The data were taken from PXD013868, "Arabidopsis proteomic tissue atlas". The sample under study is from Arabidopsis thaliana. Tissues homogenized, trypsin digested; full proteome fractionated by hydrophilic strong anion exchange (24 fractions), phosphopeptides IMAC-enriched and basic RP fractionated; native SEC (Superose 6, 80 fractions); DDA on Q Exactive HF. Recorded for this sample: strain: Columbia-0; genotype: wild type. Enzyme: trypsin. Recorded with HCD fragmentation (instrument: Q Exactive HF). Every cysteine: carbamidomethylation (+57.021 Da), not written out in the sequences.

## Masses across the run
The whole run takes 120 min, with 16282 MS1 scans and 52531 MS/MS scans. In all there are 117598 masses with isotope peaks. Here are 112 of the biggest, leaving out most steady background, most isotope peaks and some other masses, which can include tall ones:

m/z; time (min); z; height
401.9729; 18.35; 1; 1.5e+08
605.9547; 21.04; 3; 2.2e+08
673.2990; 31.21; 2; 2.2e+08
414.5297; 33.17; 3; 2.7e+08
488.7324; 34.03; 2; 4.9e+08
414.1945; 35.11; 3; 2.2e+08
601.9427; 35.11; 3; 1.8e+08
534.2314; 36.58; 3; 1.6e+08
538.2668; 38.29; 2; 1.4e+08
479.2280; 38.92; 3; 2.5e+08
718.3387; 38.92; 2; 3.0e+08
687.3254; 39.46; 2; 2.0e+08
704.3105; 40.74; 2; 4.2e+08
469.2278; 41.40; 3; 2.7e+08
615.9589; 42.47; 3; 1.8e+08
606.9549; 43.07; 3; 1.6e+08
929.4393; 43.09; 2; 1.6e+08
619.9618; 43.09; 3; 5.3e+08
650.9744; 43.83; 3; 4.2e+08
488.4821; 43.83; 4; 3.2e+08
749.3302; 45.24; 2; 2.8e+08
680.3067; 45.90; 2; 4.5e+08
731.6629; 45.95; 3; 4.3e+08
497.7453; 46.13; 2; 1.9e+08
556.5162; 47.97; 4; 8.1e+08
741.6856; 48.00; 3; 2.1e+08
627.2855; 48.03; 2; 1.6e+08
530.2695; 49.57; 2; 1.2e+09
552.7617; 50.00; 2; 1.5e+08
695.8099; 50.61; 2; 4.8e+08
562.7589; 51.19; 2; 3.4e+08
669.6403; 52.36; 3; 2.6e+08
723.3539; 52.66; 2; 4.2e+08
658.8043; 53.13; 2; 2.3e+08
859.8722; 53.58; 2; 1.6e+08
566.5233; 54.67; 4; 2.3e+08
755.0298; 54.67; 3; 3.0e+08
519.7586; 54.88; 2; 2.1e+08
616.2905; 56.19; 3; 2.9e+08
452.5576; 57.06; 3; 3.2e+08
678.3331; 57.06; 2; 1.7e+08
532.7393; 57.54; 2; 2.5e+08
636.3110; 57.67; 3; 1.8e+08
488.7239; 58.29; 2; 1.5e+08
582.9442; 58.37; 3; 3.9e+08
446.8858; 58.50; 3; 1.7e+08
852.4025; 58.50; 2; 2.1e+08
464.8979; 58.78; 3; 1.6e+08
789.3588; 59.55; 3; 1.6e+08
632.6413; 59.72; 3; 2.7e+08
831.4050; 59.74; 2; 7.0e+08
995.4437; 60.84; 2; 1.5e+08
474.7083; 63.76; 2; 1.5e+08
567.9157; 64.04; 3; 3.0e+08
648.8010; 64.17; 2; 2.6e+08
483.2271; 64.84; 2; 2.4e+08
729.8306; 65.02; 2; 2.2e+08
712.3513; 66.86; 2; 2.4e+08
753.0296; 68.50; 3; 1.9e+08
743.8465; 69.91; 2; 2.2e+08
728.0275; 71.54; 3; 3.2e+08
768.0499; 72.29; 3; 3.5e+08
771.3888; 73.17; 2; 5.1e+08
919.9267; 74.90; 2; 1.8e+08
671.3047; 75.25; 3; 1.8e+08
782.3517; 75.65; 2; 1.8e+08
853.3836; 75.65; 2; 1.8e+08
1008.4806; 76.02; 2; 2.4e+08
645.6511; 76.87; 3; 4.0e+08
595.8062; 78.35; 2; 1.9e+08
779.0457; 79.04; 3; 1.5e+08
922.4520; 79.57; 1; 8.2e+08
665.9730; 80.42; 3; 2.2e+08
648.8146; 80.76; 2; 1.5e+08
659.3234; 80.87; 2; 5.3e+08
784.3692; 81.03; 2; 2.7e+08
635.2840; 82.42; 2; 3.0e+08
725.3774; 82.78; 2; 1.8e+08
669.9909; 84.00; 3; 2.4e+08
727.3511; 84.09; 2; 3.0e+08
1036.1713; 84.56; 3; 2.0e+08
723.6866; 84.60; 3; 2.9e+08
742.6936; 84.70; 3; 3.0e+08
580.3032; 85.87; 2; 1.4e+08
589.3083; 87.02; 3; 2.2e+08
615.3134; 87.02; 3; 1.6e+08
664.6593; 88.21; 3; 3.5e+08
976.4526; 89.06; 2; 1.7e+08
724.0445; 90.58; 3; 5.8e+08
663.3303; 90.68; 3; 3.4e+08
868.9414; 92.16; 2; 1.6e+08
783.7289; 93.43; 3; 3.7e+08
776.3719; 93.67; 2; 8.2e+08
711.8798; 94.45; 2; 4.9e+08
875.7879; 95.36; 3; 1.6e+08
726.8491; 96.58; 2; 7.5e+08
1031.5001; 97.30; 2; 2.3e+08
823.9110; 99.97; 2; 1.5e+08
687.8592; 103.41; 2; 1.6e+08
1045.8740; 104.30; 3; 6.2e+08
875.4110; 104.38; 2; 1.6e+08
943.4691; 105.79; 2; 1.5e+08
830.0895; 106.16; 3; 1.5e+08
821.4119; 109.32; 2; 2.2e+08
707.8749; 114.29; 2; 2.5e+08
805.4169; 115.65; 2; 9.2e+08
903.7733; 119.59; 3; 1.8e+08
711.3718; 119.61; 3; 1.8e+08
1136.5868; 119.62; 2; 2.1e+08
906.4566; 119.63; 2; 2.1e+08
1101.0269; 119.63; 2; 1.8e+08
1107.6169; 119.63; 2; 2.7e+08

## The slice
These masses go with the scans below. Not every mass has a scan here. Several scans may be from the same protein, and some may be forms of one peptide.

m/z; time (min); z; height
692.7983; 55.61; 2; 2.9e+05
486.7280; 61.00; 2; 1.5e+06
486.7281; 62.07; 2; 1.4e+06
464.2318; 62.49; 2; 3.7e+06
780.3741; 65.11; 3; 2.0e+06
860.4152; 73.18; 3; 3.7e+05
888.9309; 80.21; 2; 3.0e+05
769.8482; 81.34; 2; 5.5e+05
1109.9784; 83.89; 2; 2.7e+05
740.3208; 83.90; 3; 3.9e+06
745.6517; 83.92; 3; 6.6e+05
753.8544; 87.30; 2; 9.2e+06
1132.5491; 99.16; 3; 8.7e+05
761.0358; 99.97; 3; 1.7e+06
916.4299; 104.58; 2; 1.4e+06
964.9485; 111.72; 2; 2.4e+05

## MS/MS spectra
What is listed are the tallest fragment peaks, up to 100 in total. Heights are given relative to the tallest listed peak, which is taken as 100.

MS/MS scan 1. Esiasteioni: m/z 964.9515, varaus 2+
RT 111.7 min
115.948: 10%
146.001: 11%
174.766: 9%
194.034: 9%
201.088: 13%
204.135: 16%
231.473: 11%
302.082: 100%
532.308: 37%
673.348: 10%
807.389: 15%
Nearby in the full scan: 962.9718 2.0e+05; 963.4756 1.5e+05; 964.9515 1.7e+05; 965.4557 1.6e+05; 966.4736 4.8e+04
Candidates, best first:
* AENPFDWM[Oxidation]EFISLQGK with an M+1 precursor 0.75
* AENPFDW[Oxidation]MEFISLQGK with an M+1 precursor 0.15
Assignments for the leading candidate: y2 at 204.135, y5 at 532.308, y13^2 at 807.389, b2 at 201.088

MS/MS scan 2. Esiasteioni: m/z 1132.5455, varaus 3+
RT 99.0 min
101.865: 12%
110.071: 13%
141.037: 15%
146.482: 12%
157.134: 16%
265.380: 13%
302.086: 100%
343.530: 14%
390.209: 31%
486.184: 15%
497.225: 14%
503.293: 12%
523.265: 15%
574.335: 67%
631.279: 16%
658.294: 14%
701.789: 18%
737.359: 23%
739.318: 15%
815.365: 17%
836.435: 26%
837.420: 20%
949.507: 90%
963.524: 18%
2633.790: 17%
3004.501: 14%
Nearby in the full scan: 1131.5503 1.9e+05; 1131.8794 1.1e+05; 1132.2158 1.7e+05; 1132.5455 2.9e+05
Candidates, best first:
* HGNAHNPTWAGGDSILADSGTEQLEFIALSQR with an M+3 precursor 0.35
* HGN[Deamidated]AHNPTWAGGDSILADSGTEQLEFIALSQR with an M+2 precursor 0.10
* HGNAHN[Deamidated]PTWAGGDSILADSGTEQLEFIALSQR with an M+2 precursor 0.05
* HGNAHNPTWAGGDSILADSGTEQ[Deamidated]LEFIALSQR with an M+2 precursor 0.05
Assignments for the leading candidate: y3 at 390.209, y4 at 503.293, y5 at 574.335, y8 at 963.524, b6 at 631.279, b13^2 at 658.294, b14^2 at 701.789, imm H at 110.071

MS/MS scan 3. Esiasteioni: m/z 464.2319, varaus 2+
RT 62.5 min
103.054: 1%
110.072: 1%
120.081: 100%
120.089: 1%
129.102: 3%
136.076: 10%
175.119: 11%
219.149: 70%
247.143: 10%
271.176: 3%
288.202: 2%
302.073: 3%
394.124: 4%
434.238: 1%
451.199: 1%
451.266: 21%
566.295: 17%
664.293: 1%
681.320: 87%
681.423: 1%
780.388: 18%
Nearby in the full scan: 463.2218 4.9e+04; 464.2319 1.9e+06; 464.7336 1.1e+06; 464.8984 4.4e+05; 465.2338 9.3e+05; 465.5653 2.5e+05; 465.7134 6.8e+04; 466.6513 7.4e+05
Candidates, best first:
* FVDDYLR 0.99
Assignments: y1 at 175.119, y2 at 288.202, y3 at 451.266, y4 at 566.295, y5 at 681.320, y6 at 780.388, b2 at 247.143, y2-NH3 at 271.176, y3-NH3 at 434.238, y5-NH3 at 664.293, a2 at 219.149, internal-DDY at 394.124, imm F at 120.081, imm Y at 136.076

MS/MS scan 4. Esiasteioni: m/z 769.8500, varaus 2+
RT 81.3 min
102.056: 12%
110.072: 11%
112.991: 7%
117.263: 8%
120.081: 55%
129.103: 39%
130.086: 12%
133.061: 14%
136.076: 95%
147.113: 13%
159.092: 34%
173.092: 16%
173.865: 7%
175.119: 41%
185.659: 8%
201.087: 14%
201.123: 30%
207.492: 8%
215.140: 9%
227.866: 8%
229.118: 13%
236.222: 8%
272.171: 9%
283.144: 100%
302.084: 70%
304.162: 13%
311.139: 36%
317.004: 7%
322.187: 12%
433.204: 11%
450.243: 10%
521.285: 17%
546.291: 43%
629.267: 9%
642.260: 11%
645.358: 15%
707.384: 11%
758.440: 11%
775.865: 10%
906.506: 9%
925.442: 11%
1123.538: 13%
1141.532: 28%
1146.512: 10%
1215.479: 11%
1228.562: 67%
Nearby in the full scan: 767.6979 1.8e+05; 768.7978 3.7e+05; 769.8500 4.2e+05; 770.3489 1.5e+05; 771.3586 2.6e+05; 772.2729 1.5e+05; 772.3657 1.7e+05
Candidates, best first:
* YFSSEW[Dioxidation]SVAQFR 0.90
Assignments: y1 at 175.119, y2 at 322.187, y3 at 450.243, y4 at 521.285, y6 at 707.384, y7 at 925.442, y9 at 1141.532, y10 at 1228.562, b2 at 311.139, a2 at 283.144, imm E at 102.056, imm F at 120.081, imm Y at 136.076, imm W at 159.092

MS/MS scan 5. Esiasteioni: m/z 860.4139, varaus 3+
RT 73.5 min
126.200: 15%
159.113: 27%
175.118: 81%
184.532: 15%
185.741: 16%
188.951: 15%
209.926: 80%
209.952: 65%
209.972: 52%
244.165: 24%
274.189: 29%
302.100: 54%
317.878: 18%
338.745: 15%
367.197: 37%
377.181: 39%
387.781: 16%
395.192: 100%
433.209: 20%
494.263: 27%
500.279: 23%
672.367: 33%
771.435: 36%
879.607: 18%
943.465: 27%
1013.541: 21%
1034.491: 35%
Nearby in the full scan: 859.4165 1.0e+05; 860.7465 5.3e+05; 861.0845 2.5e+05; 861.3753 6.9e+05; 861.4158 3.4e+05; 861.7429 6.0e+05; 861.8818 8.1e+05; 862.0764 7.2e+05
Candidates, best first:
* EPSVVYFDEGDNKDNVVATPEVR 0.90
Assignments: y1 at 175.118, y2 at 274.189, y4 at 500.279, y6 at 672.367, y7 at 771.435, y18^2 at 1034.491, b4-H2O at 395.192, b5-H2O at 494.263, internal-DEG at 302.100

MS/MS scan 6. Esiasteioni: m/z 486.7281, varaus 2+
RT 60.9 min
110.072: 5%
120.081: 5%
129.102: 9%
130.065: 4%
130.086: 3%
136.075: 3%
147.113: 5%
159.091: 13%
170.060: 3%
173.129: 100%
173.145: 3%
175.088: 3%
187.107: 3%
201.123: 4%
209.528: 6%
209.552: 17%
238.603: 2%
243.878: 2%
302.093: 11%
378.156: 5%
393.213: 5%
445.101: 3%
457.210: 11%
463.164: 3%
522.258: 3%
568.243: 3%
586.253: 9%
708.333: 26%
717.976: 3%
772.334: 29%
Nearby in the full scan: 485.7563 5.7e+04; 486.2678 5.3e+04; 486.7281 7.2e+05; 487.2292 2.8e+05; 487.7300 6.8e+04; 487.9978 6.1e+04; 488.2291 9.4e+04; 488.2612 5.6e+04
Candidates, best first:
* SIWEM[Oxidation]YK 0.99
Assignments: y1 at 147.113, y3 at 457.210, y4 at 586.253, y5 at 772.334, b2 at 201.123, y1-H2O at 129.102, y1-NH3 at 130.086, y3-CH4SO at 393.213, y4-CH4SO at 522.258, y4-H2O at 568.243, y5-CH4SO at 708.333, y5-NH3^2 at 378.156, a2 at 173.129, internal-WEM[Oxidation] at 463.164, imm Y at 136.075, imm W at 159.091

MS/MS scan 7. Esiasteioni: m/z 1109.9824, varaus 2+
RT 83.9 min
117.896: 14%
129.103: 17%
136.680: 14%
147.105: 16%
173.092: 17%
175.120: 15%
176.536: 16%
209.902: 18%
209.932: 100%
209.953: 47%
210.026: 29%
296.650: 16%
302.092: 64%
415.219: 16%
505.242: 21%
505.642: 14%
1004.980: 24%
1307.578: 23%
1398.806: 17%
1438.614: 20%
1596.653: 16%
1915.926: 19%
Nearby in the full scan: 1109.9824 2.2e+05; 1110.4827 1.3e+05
Candidates, best first:
* KFNDEFMSQYADNFGYSR 0.60
Assignments: y1 at 175.120, y11 at 1307.578, y12 at 1438.614, b4 at 505.242

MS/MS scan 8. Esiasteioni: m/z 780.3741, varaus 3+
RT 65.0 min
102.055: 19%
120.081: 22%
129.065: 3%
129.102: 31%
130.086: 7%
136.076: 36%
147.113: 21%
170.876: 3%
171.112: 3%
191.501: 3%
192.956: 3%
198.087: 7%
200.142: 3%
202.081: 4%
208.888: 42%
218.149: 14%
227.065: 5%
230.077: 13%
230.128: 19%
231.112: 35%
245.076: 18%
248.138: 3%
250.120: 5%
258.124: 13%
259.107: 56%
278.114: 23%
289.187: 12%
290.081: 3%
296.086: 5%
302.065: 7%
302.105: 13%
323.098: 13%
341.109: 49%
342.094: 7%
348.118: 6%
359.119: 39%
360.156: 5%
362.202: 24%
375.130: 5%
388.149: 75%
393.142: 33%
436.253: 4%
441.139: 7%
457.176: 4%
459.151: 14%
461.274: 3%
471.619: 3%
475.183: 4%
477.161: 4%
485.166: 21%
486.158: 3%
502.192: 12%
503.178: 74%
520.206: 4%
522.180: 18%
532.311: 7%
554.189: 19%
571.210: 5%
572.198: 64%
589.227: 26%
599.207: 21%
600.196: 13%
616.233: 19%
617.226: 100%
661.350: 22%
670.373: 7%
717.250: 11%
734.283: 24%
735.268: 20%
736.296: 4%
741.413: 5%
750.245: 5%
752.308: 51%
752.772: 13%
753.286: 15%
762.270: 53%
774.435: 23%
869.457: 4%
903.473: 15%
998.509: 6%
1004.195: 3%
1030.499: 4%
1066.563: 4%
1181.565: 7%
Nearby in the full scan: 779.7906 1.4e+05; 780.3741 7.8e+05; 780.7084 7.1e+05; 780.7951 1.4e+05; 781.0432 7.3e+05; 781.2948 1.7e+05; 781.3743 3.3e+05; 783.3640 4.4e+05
Candidates, best first:
* VAKEELAQECDYEIEAVSQK 0.90
Assignments: y1 at 147.113, y3 at 362.202, y4 at 461.274, y5 at 532.311, y6 at 661.350, y7 at 774.435, y8 at 903.473, y10 at 1181.565, b2 at 171.112, b6 at 670.373, b7 at 741.413, b8 at 869.457, b9 at 998.509, y1-H2O at 129.102, y1-NH3 at 130.086, imm E at 102.055, imm Y at 136.076

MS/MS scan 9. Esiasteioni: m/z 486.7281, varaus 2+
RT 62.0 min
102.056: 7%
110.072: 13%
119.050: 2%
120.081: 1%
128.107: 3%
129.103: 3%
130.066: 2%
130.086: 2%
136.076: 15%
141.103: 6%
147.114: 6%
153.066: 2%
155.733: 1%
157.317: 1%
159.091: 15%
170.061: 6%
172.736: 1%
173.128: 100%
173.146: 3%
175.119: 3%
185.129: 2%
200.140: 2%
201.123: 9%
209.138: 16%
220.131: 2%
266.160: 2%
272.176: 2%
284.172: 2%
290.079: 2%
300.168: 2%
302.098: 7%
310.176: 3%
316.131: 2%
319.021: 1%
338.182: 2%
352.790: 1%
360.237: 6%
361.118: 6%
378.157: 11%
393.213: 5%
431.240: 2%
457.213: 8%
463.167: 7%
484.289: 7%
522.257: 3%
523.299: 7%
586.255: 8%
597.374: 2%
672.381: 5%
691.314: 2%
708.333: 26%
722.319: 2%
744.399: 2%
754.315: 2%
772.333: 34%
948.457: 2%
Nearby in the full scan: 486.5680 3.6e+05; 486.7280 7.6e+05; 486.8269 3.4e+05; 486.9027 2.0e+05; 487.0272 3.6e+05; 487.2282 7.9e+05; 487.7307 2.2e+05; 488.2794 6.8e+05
The same precursor as scan 6. Shared peaks include that scan's b2, y1, y3, y4 and y5.
Candidates, best first:
* SIWEM[Oxidation]YK 0.99
Assignments: y1 at 147.114, y2 at 310.176, y3 at 457.213, y4 at 586.255, y5 at 772.333, b2 at 201.123, y1-H2O at 129.103, y1-NH3 at 130.086, y3-CH4SO at 393.213, y4-CH4SO at 522.257, y5-CH4SO at 708.333, y5-NH3^2 at 378.157, a2 at 173.128, internal-WE at 316.131, internal-WEM[Oxidation] at 463.167, imm E at 102.056, imm Y at 136.076, imm W at 159.091

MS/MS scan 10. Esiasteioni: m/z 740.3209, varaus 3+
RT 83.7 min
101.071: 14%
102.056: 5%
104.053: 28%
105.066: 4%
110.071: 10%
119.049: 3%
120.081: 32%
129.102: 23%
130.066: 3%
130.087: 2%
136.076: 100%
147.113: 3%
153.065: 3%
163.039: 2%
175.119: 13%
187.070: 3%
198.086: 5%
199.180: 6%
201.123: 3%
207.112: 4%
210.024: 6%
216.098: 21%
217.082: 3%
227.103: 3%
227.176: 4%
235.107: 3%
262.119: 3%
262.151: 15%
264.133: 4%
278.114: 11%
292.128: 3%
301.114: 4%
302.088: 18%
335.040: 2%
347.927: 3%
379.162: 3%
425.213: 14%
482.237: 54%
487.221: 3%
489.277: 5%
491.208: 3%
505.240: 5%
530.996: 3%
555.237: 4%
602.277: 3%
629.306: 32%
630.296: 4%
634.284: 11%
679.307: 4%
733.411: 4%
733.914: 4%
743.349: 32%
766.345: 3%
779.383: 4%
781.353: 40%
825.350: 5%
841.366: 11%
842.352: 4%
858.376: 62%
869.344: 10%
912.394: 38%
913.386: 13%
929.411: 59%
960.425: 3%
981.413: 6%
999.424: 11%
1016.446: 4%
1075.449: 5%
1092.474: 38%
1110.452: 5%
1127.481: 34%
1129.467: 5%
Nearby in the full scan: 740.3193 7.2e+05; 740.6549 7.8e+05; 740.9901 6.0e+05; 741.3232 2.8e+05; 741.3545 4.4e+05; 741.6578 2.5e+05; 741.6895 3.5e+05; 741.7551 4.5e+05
Candidates, best first:
* KFNDEFMSQYADNFGYSR 0.99
Assignments: y1 at 175.119, y2 at 262.151, y3 at 425.213, y4 at 482.237, y5 at 629.306, y6 at 743.349, y7 at 858.376, y8 at 929.411, y9 at 1092.474, b4 at 505.240, b5 at 634.284, b6 at 781.353, b7 at 912.394, b8 at 999.424, b9 at 1127.481, y9-NH3 at 1075.449, b8-H2O at 981.413, b8-H2O^2 at 491.208, b9-NH3 at 1110.452, b9-H2O^2 at 555.237, internal-AD at 187.070, internal-SQ-H2O at 198.086, internal-YA-CO at 207.112, internal-SQ at 216.098, internal-YA at 235.107, internal-FN at 262.119, internal-QY-CO at 264.133, internal-QY at 292.128, internal-ADN at 301.114, internal-SQY at 379.162, imm Q at 101.071, imm E at 102.056, imm M at 104.053, imm F at 120.081, imm Y at 136.076

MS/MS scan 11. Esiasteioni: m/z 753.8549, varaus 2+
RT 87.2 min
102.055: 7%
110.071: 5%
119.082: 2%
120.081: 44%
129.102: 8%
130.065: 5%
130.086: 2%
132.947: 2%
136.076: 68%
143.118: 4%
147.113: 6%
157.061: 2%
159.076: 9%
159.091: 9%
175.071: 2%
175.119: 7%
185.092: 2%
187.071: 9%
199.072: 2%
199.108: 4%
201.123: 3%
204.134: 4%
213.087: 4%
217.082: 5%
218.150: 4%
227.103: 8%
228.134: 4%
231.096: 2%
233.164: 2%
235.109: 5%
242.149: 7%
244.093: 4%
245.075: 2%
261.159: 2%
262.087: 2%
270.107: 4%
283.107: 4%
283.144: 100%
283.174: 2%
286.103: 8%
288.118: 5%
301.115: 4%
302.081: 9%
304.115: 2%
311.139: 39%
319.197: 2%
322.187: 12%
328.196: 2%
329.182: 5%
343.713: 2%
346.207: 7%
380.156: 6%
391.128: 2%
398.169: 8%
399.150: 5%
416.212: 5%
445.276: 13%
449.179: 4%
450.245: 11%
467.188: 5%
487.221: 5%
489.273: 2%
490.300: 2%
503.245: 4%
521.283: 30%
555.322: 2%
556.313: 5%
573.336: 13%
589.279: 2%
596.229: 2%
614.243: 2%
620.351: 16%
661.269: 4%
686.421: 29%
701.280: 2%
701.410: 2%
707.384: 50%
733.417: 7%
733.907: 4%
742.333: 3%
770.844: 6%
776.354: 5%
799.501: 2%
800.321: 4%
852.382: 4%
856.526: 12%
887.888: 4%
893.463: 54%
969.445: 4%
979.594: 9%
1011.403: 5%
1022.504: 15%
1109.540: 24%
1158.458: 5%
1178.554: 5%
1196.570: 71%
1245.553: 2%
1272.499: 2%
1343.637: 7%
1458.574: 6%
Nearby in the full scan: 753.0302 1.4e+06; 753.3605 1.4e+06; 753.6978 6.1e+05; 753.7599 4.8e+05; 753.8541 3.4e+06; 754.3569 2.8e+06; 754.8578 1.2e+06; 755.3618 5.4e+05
Compared with scan 4, this peptide measures about 31.99 Da lighter. Shared peaks include scan 4's b2, y1, y2, y3, y4 and y6. Moved by the same mass: scan 4's y7 to 893.463, y9 to 1109.540, y10 to 1196.570.
Candidates, best first:
* YFSSEWSVAQFR 0.99
Assignments: y1 at 175.119, y2 at 322.187, y3 at 450.245, y4 at 521.283, y5 at 620.351, y6 at 707.384, y7 at 893.463, y8 at 1022.504, y9 at 1109.540, y10 at 1196.570, y11 at 1343.637, b2 at 311.139, b3 at 398.169, b5 at 614.243, b6 at 800.321, y8-NH3^2 at 503.245, y10-H2O at 1178.554, b3-H2O at 380.156, b4-H2O at 467.188, a2 at 283.144, internal-SS-H2O at 157.061, internal-SS at 175.071, internal-SE-H2O at 199.072, internal-SE at 217.082, internal-FS at 235.109, internal-SSE-H2O at 286.103, internal-SSE at 304.115, imm E at 102.055, imm F at 120.081, imm Y at 136.076, imm W at 159.091
Likely interfering peptide: DATEVNHEDFNEGIIQVQAK, charge 3, m/z 753.03; its peaks: y1 at 147.113, b2 at 187.071, y2 at 218.150, b3 at 288.118, y3 at 346.207, y4 at 445.276, y5 at 573.336, y6 at 686.421, y7 at 799.501, y8 at 856.526, b9 at 1011.403, b13 at 1458.574

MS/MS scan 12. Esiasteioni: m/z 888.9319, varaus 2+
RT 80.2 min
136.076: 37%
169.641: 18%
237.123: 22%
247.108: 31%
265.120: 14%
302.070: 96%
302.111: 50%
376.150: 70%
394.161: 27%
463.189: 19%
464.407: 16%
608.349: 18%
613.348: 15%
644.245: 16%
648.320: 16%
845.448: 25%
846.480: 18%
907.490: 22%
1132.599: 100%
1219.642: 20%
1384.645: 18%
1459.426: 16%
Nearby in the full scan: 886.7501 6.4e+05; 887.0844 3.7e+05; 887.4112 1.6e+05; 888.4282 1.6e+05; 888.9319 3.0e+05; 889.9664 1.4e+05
Candidates, best first:
* YTEYSPQYLVDNVGK with an M+1 precursor 0.90
Assignments: y8 at 907.490, y10 at 1132.599, y11 at 1219.642, b2 at 265.120, b3 at 394.161, b5 at 644.245, b2-H2O at 247.108, b3-H2O at 376.150, a2 at 237.123, imm Y at 136.076

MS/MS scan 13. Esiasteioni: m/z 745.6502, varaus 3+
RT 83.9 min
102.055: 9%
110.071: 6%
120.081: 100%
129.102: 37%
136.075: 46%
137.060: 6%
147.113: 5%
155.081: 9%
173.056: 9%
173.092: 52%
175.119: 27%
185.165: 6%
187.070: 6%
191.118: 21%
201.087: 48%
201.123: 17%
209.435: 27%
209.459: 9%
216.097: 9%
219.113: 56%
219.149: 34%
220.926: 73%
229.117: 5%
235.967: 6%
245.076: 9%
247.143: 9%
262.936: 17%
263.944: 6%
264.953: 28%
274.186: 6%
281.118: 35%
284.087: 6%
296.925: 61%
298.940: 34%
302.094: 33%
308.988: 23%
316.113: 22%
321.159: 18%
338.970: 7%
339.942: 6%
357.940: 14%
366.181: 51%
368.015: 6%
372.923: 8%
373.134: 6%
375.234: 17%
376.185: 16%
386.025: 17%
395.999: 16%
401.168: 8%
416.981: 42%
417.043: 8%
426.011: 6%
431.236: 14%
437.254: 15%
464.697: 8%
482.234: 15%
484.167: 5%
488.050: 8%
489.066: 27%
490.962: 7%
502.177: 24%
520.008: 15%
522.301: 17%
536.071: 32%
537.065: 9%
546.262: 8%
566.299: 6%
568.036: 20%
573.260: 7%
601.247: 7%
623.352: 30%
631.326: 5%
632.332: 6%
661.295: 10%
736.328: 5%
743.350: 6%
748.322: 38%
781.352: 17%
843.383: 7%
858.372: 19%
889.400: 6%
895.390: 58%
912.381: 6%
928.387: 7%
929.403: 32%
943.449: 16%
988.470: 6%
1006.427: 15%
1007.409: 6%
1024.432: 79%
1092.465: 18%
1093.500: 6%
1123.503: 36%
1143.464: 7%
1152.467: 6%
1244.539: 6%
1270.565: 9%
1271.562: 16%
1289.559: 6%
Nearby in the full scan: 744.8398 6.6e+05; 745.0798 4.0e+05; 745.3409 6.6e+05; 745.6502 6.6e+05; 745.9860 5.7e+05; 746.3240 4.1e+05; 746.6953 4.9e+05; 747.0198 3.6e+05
Compared with scan 10, the neutral mass is about 15.99 Da heavier. The peaks in common include scan 10's b6, y1, y4, y6, y7, y8 and y9. Shifted by that mass: that scan's b7 to 928.387, b9 to 1143.464.
Candidates, best first:
* KFNDEFM[Oxidation]SQYADNFGYSR 0.90
Assignments: y1 at 175.119, y4 at 482.234, y6 at 743.350, y7 at 858.372, y8 at 929.403, y9 at 1092.465, b6 at 781.352, b7 at 928.387, b7^2 at 464.697, b9 at 1143.464, y8-NH3 at 912.381, y11-H2O at 1289.559, imm E at 102.055, imm F at 120.081, imm Y at 136.075
Likely interfering peptide: FAFVEFSDDQGAR, charge 2, m/z 744.84; its peaks: b2 at 219.113, b3 at 366.181, y4 at 431.236, y5 at 546.262, y7 at 748.322, y8 at 895.390, y9 at 1024.432, y10 at 1123.503, y11 at 1270.565

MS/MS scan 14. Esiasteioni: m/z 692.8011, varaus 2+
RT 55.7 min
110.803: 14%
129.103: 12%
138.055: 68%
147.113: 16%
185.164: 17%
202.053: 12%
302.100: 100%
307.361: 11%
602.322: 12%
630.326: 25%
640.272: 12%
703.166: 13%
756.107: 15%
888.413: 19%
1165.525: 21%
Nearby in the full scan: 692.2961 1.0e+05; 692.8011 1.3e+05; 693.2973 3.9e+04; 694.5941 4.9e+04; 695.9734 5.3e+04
Candidates, best first:
* AM[Oxidation]NYEEPEWAK with an M+1 precursor 0.90
Assignments: y1 at 147.113, y5 at 630.326, y7 at 888.413, y9 at 1165.525, y1-H2O at 129.103

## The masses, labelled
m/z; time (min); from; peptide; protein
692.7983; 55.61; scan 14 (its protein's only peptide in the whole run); AM[Oxidation]NYEEPEWAK with an M+1 precursor; JJJ1 (rests on one peptide)
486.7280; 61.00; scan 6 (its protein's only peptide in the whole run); SIWEM[Oxidation]YK; RNR2A (rests on one peptide)
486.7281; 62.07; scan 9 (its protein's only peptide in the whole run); SIWEM[Oxidation]YK; RNR2A (rests on one peptide)
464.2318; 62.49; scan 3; FVDDYLR; ABC1
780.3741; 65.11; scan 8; VAKEELAQECDYEIEAVSQK; ABC1
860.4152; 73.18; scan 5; EPSVVYFDEGDNKDNVVATPEVR; ABC1
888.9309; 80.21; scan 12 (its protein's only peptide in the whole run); YTEYSPQYLVDNVGK with an M+1 precursor; HTT1 (rests on one peptide)
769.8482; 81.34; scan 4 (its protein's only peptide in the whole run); YFSSEW[Dioxidation]SVAQFR; ATG18A (rests on one peptide)
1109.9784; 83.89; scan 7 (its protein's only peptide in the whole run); KFNDEFMSQYADNFGYSR (uncertain); GGAT2, if the peptide is right (rests on one peptide)
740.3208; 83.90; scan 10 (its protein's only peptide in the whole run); KFNDEFMSQYADNFGYSR; GGAT2 (rests on one peptide)
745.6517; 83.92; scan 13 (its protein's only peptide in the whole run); KFNDEFM[Oxidation]SQYADNFGYSR; GGAT2 (rests on one peptide)
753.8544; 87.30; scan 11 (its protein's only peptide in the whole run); YFSSEWSVAQFR; ATG18A (rests on one peptide)
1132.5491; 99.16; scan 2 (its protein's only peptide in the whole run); HGNAHNPTWAGGDSILADSGTEQLEFIALSQR with an M+3 precursor (only a guess); MNS2, if the peptide is right (rests on one peptide)
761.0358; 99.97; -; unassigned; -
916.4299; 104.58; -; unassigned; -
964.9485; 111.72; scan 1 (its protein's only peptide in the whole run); AENPFDWM[Oxidation]EFISLQGK with an M+1 precursor (site uncertain); RNR2A (rests on one peptide)

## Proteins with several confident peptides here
- Scans 1, 6 and 9: 2 peptides of Ribonucleoside-diphosphate reductase small chain A (RNR2A, P50651). These scans cover residues 38-44 and 291-306 of its 341 residues.
- Scans 3, 5 and 8: 3 peptides of Protein ABC transporter 1, mitochondrial (ABC1, Q9SBB2). These scans cover residues 73-95, 362-381 and 483-489 of its 623 residues.